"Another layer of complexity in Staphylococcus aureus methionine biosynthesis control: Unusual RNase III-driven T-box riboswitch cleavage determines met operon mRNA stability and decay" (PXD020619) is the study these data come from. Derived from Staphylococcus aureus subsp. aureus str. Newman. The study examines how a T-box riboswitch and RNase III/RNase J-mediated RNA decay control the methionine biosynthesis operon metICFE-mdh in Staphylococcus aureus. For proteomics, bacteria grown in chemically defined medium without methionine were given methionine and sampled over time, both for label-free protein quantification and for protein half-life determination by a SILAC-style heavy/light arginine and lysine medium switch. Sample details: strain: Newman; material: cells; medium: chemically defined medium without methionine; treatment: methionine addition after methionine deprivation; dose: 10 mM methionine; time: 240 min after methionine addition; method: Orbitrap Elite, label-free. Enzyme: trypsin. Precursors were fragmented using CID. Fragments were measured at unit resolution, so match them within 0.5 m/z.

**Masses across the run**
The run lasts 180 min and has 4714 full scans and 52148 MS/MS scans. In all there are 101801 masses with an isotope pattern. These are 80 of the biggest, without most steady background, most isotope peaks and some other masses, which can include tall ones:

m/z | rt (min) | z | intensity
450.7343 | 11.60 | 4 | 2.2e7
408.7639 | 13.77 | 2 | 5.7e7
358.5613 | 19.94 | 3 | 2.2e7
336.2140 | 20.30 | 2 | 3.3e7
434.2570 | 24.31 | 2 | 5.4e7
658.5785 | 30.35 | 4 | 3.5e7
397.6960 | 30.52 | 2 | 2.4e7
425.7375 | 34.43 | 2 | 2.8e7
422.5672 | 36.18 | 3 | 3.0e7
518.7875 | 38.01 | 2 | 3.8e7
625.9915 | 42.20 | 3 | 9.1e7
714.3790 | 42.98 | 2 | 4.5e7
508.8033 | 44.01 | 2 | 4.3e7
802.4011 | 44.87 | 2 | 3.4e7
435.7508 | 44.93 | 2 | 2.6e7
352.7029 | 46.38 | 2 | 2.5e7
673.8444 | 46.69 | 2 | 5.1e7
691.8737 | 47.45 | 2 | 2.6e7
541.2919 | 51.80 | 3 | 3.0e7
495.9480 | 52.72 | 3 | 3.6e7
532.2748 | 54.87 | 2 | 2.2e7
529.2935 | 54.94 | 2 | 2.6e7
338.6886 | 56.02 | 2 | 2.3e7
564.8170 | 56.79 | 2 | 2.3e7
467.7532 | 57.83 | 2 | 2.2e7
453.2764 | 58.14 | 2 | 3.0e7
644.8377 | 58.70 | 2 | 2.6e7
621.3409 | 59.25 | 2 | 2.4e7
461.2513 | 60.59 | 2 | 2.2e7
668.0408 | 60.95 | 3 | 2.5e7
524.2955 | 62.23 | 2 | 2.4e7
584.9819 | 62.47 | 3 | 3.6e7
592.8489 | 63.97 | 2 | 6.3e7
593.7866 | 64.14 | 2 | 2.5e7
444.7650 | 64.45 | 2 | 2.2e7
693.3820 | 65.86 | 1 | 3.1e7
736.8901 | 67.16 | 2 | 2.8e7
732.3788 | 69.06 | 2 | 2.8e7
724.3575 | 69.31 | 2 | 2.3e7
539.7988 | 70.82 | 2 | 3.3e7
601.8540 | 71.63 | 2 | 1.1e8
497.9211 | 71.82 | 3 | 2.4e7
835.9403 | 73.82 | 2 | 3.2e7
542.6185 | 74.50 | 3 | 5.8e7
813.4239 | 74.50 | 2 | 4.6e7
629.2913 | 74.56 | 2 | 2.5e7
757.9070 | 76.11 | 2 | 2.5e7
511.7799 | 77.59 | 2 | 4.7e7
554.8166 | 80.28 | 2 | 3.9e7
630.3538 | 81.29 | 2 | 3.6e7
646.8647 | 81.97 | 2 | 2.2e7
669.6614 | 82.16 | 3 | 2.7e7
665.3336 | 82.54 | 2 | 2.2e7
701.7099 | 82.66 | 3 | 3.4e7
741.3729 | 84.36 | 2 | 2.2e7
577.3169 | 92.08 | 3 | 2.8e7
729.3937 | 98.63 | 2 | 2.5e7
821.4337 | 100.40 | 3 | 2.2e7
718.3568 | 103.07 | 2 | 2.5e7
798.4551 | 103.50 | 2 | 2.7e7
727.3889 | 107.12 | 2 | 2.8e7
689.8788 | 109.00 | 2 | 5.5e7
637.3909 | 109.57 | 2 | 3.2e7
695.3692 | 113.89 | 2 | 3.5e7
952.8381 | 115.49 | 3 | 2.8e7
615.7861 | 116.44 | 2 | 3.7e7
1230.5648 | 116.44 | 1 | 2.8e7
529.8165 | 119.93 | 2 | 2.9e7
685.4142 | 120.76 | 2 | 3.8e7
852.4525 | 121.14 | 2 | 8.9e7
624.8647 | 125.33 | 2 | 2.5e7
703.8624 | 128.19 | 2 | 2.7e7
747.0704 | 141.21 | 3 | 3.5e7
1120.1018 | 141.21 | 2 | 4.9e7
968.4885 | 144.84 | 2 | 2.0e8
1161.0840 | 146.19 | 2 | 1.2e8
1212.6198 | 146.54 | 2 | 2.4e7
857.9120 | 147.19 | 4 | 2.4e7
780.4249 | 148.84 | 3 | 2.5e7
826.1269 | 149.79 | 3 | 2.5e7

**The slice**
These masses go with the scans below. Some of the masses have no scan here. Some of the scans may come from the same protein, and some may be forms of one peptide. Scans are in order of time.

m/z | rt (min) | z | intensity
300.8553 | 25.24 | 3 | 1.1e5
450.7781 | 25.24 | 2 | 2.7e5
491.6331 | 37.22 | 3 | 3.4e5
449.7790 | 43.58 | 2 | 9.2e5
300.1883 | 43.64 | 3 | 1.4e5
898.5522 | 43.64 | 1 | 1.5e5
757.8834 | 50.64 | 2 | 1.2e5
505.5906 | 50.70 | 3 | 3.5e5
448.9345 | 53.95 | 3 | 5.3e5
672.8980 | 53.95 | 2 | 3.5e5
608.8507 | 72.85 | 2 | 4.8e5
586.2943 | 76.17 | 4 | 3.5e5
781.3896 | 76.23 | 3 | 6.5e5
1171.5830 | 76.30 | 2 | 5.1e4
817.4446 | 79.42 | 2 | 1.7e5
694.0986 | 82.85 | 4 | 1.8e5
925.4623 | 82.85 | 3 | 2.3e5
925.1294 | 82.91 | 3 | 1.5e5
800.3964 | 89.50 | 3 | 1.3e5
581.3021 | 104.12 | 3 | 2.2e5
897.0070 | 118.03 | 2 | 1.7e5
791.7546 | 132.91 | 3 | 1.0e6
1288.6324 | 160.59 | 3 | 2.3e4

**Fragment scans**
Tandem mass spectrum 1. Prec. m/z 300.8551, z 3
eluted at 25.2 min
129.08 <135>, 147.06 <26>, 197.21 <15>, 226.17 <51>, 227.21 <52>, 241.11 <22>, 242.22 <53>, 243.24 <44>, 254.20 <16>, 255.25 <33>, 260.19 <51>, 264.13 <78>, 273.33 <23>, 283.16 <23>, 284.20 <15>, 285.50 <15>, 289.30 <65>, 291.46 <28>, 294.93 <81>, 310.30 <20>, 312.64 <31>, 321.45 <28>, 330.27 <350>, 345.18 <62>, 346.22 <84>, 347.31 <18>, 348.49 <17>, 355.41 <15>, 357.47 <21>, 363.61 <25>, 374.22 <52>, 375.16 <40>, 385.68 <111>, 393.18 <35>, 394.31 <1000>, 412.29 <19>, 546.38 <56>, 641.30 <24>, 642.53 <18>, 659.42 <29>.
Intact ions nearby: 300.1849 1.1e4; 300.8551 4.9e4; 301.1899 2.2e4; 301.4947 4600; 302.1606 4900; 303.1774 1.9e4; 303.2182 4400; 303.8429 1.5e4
Best candidate: LKLGDNIK [high, 99%]
Protein: Uncharacterized protein (NWMN_0685, A0A0H3K7J3)
Interpreted peaks: [(394.31, "y7++"), (330.27, "y6++"), (129.08, "y1-H2O"), (385.68, "y7-NH3++ or y7-H2O++"), (294.93, "prec-H2O+++"), (264.13, "b5++"), (546.38, "y5"), (374.22, "y3"), (260.19, "y2"), (659.42, "y6"), (147.06, "y1"), (412.29, "b4")]

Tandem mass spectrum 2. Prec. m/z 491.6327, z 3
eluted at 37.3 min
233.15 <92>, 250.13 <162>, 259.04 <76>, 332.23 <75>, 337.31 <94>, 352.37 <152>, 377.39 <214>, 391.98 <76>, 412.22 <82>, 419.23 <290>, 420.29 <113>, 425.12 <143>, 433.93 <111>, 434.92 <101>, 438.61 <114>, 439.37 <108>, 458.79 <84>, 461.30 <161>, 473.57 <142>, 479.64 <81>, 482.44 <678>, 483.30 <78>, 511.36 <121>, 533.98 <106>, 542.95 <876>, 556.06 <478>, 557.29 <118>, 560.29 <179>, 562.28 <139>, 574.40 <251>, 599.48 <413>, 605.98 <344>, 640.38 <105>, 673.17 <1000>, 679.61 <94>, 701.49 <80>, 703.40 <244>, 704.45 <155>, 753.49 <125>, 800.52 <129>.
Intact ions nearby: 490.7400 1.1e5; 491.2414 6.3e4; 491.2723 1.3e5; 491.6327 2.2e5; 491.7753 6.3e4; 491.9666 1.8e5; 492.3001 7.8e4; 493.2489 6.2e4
Best candidate: KFIPAGSVVLEGKK [high, 99%]
Protein: Uncharacterized protein (NWMN_0685, A0A0H3K7J3)
Interpreted peaks: [(673.17, "y13++"), (542.95, "y11++"), (599.48, "y12++"), (574.40, "y5"), (461.30, "y4"), (800.52, "b8"), (533.98, "y11-H2O++"), (337.31, "y6++"), (458.79, "y9++"), (701.49, "b7"), (259.04, "b2-NH3"), (391.98, "b8-H2O++"), (332.23, "y3")]

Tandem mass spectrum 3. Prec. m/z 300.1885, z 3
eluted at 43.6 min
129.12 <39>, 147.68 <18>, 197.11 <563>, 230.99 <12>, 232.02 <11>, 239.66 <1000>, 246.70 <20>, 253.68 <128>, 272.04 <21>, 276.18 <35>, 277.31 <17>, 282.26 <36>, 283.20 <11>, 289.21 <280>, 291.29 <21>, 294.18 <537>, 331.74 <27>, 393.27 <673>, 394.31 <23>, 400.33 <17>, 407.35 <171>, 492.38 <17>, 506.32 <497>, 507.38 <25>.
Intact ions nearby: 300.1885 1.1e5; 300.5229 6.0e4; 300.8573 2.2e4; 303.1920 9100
Best candidate: VHIGVVFK [high, 99%]
Protein: MutT/nudix family protein (NWMN_1571, A0A0H3KGZ4)
Interpreted peaks: [(393.27, "y3"), (197.11, "y3++"), (294.18, "y2"), (506.32, "b5"), (407.35, "b4"), (253.68, "b5++"), (129.12, "y1-H2O"), (276.18, "y2-H2O"), (331.74, "y6++"), (507.38, "b5 M+1"), (394.31, "y3 M+1"), (246.70, "y4++"), (492.38, "y4")]

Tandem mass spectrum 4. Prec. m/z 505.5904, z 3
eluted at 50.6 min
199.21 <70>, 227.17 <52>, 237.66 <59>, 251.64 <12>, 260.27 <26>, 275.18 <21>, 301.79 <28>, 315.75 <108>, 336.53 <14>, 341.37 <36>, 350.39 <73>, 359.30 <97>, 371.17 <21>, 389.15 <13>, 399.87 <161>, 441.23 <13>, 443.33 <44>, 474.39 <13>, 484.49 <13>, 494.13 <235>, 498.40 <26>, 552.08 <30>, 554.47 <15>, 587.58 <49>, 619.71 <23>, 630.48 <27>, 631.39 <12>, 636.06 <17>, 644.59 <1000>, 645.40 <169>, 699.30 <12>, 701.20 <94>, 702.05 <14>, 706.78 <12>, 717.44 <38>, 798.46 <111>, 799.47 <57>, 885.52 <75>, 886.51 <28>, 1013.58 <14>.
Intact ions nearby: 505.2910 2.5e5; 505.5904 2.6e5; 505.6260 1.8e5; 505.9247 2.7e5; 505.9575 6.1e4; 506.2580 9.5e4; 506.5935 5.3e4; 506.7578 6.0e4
Best candidate: HHNIQSPFLYMK [high, 99%]
Protein: Uncharacterized protein (NWMN_0685, A0A0H3K7J3)
Interpreted peaks: [(399.87, "y6++"), (798.46, "y6"), (315.75, "b5++"), (359.30, "b6++"), (885.52, "y7"), (350.39, "b6-H2O++"), (799.47, "y6 M+1"), (443.33, "y7++"), (717.44, "b6"), (886.51, "y7 M+1"), (630.48, "b5"), (498.40, "y8-H2O++"), (260.27, "y2-H2O"), (275.18, "b2"), (371.17, "b3-H2O"), (1013.58, "y8"), (441.23, "y3"), (631.39, "b5 M+1")]

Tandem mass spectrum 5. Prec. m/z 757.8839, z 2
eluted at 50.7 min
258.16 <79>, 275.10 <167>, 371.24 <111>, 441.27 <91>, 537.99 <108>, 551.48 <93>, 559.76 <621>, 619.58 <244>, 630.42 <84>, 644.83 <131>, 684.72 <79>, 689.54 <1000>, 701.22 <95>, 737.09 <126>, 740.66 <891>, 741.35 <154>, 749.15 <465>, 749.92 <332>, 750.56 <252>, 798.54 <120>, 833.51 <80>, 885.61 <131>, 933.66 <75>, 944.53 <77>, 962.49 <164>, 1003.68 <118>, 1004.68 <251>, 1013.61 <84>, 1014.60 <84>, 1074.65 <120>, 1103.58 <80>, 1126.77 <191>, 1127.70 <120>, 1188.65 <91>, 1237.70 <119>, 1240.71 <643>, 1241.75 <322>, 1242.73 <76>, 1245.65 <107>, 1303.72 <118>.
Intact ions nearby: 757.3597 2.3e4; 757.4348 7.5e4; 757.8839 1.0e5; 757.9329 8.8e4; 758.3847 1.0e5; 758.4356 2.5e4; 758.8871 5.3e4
The same neutral mass as scan 4, in a different charge state and at about the same time. The peaks in common include scan 4's b2, b5, y3, y6, y7 and y8.
Best candidate: HHNIQSPFLYMK [high, 99%]
Protein: Uncharacterized protein (NWMN_0685, A0A0H3K7J3)
Interpreted peaks: [(689.54, "y11++"), (1240.71, "y10"), (749.15, "prec-H2O++"), (1241.75, "y10 M+1"), (619.58, "b10++"), (1126.77, "y9"), (275.10, "b2"), (885.61, "y7"), (1127.70, "y9 M+1"), (1074.65, "b9"), (798.54, "y6"), (1237.70, "b10"), (371.24, "b3-H2O"), (537.99, "b9++"), (441.27, "y3"), (630.42, "b5"), (1013.61, "y8"), (258.16, "b2-NH3"), (944.53, "b8-NH3"), (933.66, "a8")]

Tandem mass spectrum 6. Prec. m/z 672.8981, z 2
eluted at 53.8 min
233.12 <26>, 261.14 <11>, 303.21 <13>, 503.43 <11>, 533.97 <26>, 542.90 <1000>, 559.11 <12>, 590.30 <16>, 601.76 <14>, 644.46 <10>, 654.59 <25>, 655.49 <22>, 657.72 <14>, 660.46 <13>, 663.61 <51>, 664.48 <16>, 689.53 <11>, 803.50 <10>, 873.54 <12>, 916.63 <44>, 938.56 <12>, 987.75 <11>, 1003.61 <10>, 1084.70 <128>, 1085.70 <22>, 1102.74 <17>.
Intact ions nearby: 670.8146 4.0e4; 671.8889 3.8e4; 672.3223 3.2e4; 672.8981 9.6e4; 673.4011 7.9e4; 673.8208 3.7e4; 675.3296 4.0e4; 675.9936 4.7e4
Best candidate: FIPAGSVVLEGKK [fairly high, 90%]
Protein: Uncharacterized protein (NWMN_0685, A0A0H3K7J3)
Interpreted peaks: [(542.90, "y11++"), (1084.70, "y11"), (916.63, "y9"), (233.12, "a2"), (533.97, "y11-H2O++"), (654.59, "b7-H2O"), (1085.70, "y11 M+1")]

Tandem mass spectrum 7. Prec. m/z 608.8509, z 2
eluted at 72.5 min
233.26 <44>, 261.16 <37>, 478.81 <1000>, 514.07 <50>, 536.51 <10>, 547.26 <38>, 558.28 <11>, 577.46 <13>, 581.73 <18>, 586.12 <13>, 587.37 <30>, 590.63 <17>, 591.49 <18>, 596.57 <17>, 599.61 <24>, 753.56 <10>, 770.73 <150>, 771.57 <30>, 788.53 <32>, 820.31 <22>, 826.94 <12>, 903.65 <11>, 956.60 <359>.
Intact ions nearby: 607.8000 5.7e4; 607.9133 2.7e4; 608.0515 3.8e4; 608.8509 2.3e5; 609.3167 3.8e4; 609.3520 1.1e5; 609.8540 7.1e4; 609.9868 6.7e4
Against scan 6, the neutral mass is about 128.09 Da lighter. Shifted by that mass, divided by the ion's charge: that scan's y9 to 788.53 (y8 here), y11 to 956.60 (y10 here), y11++ to 478.81 (y10++ here).
Best candidate: FIPAGSVVLEGK [fairly high, 90%]
Protein: Uncharacterized protein (NWMN_0685, A0A0H3K7J3)
Interpreted peaks: [(478.81, "y10++"), (956.60, "y10"), (770.73, "y8-H2O"), (233.26, "a2"), (261.16, "b2"), (788.53, "y8")]

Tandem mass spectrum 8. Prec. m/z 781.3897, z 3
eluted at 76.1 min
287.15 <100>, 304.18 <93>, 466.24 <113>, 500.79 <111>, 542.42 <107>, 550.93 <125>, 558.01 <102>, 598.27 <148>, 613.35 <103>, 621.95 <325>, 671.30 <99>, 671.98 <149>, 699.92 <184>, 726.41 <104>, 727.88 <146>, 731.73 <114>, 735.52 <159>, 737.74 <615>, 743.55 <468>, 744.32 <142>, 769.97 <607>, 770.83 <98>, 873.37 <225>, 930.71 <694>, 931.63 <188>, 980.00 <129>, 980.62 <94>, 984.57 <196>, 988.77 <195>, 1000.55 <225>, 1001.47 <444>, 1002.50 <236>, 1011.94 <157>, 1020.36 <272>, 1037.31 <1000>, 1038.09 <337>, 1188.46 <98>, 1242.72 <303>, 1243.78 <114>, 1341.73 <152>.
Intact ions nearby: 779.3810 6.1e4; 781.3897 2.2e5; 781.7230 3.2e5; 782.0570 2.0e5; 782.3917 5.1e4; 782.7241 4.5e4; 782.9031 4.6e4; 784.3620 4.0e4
Best candidate: FRPINENELEVGAFKDVNHN [high, 99%]
Protein: Uncharacterized protein (NWMN_0685, A0A0H3K7J3)
Interpreted peaks: [(1037.31, "b18++"), (930.71, "b16++"), (737.74, "b19+++"), (1001.47, "y9"), (621.95, "b10++"), (1242.72, "b10"), (1020.36, "y18++"), (1002.50, "y9 M+1"), (873.37, "y7"), (1000.55, "b8"), (984.57, "y9-NH3"), (699.92, "b12++"), (735.52, "b13++"), (1341.73, "b11"), (671.98, "y12++"), (598.27, "y5"), (980.00, "b17++"), (550.93, "y10++"), (1243.78, "b10 M+1"), (466.24, "y4-NH3"), (500.79, "b8++"), (726.41, "y6"), (287.15, "b2-NH3"), (671.30, "b11++"), (304.18, "b2")]

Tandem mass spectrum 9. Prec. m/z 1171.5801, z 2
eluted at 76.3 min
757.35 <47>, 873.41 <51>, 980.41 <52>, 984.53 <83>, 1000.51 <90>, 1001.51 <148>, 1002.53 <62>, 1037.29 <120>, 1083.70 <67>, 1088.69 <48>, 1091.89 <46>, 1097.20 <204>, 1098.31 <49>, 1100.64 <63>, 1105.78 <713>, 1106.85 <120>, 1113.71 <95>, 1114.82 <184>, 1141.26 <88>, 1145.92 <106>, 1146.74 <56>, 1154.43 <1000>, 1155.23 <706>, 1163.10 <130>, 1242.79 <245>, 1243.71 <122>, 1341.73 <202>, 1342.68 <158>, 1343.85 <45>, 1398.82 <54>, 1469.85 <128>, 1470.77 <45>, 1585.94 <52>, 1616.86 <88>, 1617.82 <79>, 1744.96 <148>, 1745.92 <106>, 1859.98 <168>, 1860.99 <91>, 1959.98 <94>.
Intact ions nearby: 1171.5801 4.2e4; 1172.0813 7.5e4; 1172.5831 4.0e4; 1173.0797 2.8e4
The same neutral mass as scan 8, in a different charge state and at about the same time. Recurring here: scan 8's b8, b10, b11, b18++, y7 and y9.
Best candidate: FRPINENELEVGAFKDVNHN [high, 99%]
Protein: Uncharacterized protein (NWMN_0685, A0A0H3K7J3)
Interpreted peaks: [(1105.78, "b19++"), (1242.79, "b10"), (1341.73, "b11"), (1859.98, "b16"), (1342.68, "y12"), (1001.51, "y9"), (1744.96, "b15"), (1469.85, "b13"), (1243.71, "b10 M+1"), (1037.29, "b18++"), (1745.92, "b15 M+1"), (1113.71, "b9"), (1860.99, "b16 M+1"), (1000.51, "b8"), (1616.86, "b14"), (984.53, "y9-NH3"), (1617.82, "b14 M+1"), (1083.70, "y10-NH3"), (1100.64, "y10"), (1002.53, "y9 M+1"), (1398.82, "b12"), (1585.94, "y14"), (873.41, "y7"), (757.35, "b6"), (1343.85, "y12 M+1"), (1470.77, "b13 M+1")]

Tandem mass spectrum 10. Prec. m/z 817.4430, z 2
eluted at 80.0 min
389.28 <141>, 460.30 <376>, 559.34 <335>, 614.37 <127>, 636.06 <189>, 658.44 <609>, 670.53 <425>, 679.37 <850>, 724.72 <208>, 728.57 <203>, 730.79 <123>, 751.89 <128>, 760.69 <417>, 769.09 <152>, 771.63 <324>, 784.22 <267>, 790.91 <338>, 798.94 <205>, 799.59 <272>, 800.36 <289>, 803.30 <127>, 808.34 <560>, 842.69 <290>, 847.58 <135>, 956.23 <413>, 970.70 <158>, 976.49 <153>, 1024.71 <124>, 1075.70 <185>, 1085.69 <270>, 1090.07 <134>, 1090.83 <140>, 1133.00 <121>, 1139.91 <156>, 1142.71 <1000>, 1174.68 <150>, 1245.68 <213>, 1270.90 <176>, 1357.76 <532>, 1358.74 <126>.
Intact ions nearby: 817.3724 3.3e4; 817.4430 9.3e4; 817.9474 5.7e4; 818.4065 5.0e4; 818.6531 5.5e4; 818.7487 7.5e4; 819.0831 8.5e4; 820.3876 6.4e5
Best candidate: IYSQGDQAIVVAIEK [high, 99%]
Protein: Uncharacterized protein (NWMN_0685, A0A0H3K7J3)
Interpreted peaks: [(1142.71, "y11"), (679.37, "y13++"), (658.44, "y6"), (808.34, "prec-H2O++"), (1357.76, "y13"), (460.30, "y4"), (559.34, "y5"), (771.63, "y7"), (842.69, "y8"), (1085.69, "y10"), (1245.68, "b12"), (636.06, "y12++"), (1075.70, "b10"), (1270.90, "y12"), (970.70, "y9"), (976.49, "b9"), (1174.68, "b11"), (389.28, "y3")]

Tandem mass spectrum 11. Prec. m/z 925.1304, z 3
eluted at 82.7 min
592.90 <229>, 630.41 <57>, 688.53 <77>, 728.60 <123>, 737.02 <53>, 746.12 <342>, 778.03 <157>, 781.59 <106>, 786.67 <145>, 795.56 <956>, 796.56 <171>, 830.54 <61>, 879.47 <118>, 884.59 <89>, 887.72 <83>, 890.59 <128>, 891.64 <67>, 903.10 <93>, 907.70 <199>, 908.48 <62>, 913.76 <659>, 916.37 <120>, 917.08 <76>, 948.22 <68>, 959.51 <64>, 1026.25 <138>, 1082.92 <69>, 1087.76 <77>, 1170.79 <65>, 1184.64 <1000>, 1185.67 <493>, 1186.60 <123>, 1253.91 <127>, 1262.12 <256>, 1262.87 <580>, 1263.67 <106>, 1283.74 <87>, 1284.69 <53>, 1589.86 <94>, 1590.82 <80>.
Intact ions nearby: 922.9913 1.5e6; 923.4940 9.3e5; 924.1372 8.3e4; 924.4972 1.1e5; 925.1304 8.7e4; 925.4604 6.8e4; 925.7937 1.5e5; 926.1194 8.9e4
Best candidate: LHGQSSIGVGGHMNDVPGAESINEVLR [fairly high, 90%]
Protein: MutT/nudix family protein (NWMN_1571, A0A0H3KGZ4)
Interpreted peaks: [(1184.64, "y11"), (795.56, "b16++"), (1185.67, "y11 M+1"), (746.12, "b15++"), (1262.12, "y25++"), (592.90, "y11++"), (786.67, "b16-H2O++"), (1026.25, "y20++"), (879.47, "b9"), (1589.86, "b16"), (1283.74, "y12"), (887.72, "y26+++"), (1590.82, "b16 M+1"), (688.53, "b14++"), (1087.76, "y10"), (1082.92, "y21++"), (948.22, "y18++"), (959.51, "y8"), (830.54, "y7"), (630.41, "y5"), (1284.69, "y12 M+1"), (737.02, "b15-H2O++")]

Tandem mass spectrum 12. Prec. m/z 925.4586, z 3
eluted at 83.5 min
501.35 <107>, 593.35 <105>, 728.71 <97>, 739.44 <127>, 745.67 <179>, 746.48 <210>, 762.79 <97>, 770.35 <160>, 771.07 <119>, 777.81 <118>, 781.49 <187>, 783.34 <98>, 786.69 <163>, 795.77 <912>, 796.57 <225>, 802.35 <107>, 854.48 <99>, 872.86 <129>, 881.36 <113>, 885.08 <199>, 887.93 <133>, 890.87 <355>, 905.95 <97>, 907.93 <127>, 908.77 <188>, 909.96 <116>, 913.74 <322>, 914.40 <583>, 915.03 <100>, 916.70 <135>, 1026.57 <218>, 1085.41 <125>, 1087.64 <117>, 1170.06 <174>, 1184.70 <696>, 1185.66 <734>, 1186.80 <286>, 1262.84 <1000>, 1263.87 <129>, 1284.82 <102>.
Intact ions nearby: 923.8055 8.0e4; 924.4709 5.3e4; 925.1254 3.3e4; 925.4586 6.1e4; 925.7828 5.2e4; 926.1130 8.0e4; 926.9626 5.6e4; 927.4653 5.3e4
Best candidate: LHGQSSIGVGGHMN(deam)DVPGAESINEVLR [low, 40%]; alternatively LHGQSSIGVGGHMNDVPGAESIN(deam)EVLR [very low, 35%]
The peaks do not settle the modification site.
Protein: MutT/nudix family protein (NWMN_1571, A0A0H3KGZ4), if the peptide is right
Interpreted peaks, taking the likeliest candidate: [(1262.84, "y25++"), (795.77, "b16++"), (1185.66, "b24-H2O++"), (1184.70, "y11"), (1026.57, "y20++"), (746.48, "b15++"), (908.77, "b19++"), (1170.06, "y23++"), (887.93, "y26+++"), (872.86, "b18++"), (1087.64, "y10")]

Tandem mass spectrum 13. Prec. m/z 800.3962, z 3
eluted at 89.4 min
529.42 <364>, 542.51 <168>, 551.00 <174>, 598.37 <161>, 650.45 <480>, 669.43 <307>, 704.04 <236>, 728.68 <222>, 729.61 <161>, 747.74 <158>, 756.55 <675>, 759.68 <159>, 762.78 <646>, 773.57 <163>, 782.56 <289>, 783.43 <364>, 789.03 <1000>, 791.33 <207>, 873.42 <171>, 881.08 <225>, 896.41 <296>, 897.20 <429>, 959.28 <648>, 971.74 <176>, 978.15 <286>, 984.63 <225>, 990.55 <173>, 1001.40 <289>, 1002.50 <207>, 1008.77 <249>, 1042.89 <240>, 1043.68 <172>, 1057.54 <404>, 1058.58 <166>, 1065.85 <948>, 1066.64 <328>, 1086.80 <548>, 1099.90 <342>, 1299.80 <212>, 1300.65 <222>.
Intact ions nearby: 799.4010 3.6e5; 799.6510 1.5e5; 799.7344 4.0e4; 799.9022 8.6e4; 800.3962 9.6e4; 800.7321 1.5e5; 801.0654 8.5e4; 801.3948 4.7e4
Best candidate: (cam)-FRPINENELEVGAFKDVNHN [low, 45%]; alternatively FRPINENE(cam)LEVGAFKDVNHN [very low, 10%]; alternatively FRPINE(cam)NELEVGAFKDVNHN [very low, 10%]
The peaks do not settle the modification site.
Protein: Uncharacterized protein (NWMN_0685, A0A0H3K7J3), if the peptide is right
Interpreted peaks, taking the likeliest candidate: [(1065.85, "b18++"), (756.55, "b19+++"), (959.28, "b16++"), (650.45, "b10++"), (1057.54, "b8"), (529.42, "b8++ or y14+++"), (1001.40, "y9"), (1008.77, "b17++"), (728.68, "b12++"), (1299.80, "b10"), (1002.50, "y9 M+1"), (971.74, "y17++"), (551.00, "y10++"), (873.42, "y7"), (1058.58, "b8 M+1"), (598.37, "y5")]

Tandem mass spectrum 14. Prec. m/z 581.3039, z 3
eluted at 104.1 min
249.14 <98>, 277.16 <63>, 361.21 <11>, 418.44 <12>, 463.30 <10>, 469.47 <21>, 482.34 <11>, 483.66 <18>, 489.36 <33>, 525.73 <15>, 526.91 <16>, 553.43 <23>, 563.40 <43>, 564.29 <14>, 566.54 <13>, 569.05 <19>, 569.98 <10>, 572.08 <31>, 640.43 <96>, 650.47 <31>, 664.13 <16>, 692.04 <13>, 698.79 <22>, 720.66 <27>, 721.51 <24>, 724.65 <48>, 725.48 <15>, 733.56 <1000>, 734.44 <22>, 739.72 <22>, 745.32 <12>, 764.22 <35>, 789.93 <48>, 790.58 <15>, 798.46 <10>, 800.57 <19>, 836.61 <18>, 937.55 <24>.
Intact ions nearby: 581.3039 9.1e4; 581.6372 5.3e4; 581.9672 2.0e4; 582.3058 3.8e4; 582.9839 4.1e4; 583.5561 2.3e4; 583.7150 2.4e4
Best candidate: YLWDNLTDAPHGIVK [high, 99%]
Protein: Acetyltransferase, GNAT family protein (NWMN_0441, A0A0H3KEH8)
Interpreted peaks: [(733.56, "y13++"), (249.14, "a2"), (640.43, "y12++"), (489.36, "y13+++"), (650.47, "y6"), (937.55, "y9"), (553.43, "y5"), (469.47, "y9++")]

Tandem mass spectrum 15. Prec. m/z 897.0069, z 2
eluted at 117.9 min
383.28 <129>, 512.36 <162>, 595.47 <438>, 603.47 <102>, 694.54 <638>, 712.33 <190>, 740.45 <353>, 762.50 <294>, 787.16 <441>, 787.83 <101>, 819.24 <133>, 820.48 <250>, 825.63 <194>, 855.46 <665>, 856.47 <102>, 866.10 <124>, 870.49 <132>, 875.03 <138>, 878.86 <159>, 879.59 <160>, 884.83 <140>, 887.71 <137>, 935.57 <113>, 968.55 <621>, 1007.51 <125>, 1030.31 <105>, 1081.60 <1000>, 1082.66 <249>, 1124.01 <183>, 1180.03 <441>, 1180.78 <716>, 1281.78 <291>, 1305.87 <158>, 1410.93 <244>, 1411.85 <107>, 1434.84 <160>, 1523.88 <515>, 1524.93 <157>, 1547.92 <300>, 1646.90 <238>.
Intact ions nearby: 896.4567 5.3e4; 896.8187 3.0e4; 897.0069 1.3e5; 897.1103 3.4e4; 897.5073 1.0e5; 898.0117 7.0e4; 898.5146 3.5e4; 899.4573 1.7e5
Best candidate: (cam)-VIIETVLLDHDEIVK [fairly high, 85%]
Protein: Deoxyribose-phosphate aldolase 1 (deoC1, P61108) (or a close relative)
Interpreted peaks: [(1081.60, "y9"), (1180.78, "y10"), (855.46, "y7"), (694.54, "b6-H2O"), (968.55, "y8"), (1523.88, "y13"), (595.47, "b5-H2O"), (740.45, "y6"), (1547.92, "b13"), (762.50, "y13++"), (1281.78, "y11"), (1082.66, "y9 M+1"), (1410.93, "y12"), (1646.90, "b14"), (825.63, "b7"), (712.33, "b6"), (512.36, "b4"), (1434.84, "b12"), (1305.87, "b11"), (1524.93, "y13 M+1"), (819.24, "y14++"), (383.28, "b3"), (1411.85, "y12 M+1"), (603.47, "y5"), (856.47, "y7 M+1")]

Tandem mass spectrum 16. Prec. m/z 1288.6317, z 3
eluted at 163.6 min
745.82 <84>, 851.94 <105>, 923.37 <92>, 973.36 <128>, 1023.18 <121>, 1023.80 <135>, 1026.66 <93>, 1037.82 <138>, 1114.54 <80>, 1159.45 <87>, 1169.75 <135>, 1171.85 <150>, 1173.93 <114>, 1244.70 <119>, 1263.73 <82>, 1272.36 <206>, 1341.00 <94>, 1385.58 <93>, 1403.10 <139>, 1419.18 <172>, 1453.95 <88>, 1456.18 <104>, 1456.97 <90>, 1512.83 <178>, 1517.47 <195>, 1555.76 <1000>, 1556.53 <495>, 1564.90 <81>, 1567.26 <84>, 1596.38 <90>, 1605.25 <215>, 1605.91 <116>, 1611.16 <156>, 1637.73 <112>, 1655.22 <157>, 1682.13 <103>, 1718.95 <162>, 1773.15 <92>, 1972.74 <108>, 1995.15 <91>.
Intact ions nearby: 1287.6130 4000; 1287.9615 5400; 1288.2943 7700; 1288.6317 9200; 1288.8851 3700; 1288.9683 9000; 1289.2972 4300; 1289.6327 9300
Best candidate: not identified

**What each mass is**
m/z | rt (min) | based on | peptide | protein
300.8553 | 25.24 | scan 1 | LKLGDNIK | Uncharacterized protein (A0A0H3K7J3)
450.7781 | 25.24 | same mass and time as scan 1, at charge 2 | LKLGDNIK | Uncharacterized protein (A0A0H3K7J3)
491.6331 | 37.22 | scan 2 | KFIPAGSVVLEGKK | Uncharacterized protein (A0A0H3K7J3)
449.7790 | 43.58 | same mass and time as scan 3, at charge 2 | VHIGVVFK | MutT/nudix family protein (A0A0H3KGZ4)
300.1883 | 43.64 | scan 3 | VHIGVVFK | MutT/nudix family protein (A0A0H3KGZ4)
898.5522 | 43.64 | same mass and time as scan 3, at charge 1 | VHIGVVFK | MutT/nudix family protein (A0A0H3KGZ4)
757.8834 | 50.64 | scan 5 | HHNIQSPFLYMK | Uncharacterized protein (A0A0H3K7J3)
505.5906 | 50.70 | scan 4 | HHNIQSPFLYMK | Uncharacterized protein (A0A0H3K7J3)
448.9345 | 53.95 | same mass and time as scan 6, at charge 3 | FIPAGSVVLEGKK | Uncharacterized protein (A0A0H3K7J3)
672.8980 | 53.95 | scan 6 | FIPAGSVVLEGKK | Uncharacterized protein (A0A0H3K7J3)
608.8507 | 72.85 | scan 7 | FIPAGSVVLEGK | Uncharacterized protein (A0A0H3K7J3)
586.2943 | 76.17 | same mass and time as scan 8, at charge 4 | FRPINENELEVGAFKDVNHN | Uncharacterized protein (A0A0H3K7J3)
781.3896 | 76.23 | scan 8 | FRPINENELEVGAFKDVNHN | Uncharacterized protein (A0A0H3K7J3)
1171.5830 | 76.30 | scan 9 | FRPINENELEVGAFKDVNHN | Uncharacterized protein (A0A0H3K7J3)
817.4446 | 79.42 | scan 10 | IYSQGDQAIVVAIEK | Uncharacterized protein (A0A0H3K7J3)
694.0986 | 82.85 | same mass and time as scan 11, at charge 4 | LHGQSSIGVGGHMNDVPGAESINEVLR | MutT/nudix family protein (A0A0H3KGZ4)
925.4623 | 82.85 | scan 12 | LHGQSSIGVGGHMN(deam)DVPGAESINEVLR (only a guess) | MutT/nudix family protein (A0A0H3KGZ4), if the peptide is right
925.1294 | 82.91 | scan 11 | LHGQSSIGVGGHMNDVPGAESINEVLR | MutT/nudix family protein (A0A0H3KGZ4)
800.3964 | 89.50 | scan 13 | (cam)-FRPINENELEVGAFKDVNHN (only a guess) | Uncharacterized protein (A0A0H3K7J3), if the peptide is right
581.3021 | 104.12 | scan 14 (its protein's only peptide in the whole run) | YLWDNLTDAPHGIVK | Acetyltransferase, GNAT family protein (A0A0H3KEH8) (rests on one peptide)
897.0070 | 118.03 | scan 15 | (cam)-VIIETVLLDHDEIVK | deoC1 (or a close relative)
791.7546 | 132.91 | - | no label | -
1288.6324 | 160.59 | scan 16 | no label | -

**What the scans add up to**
- Scans 1, 2, 4, 5, 6, 7, 8, 9 and 10: 7 peptides of Uncharacterized protein (NWMN_0685, A0A0H3K7J3). These scans cover residues 3-17, 64-75, 163-176 and 209-236 of its 236 residues. Scan 13 may belong here too.
- Scans 3 and 11: 2 peptides of MutT/nudix family protein (NWMN_1571, A0A0H3KGZ4). These scans cover residues 89-115 and 152-159 of its 202 residues. Scan 12 may belong here too.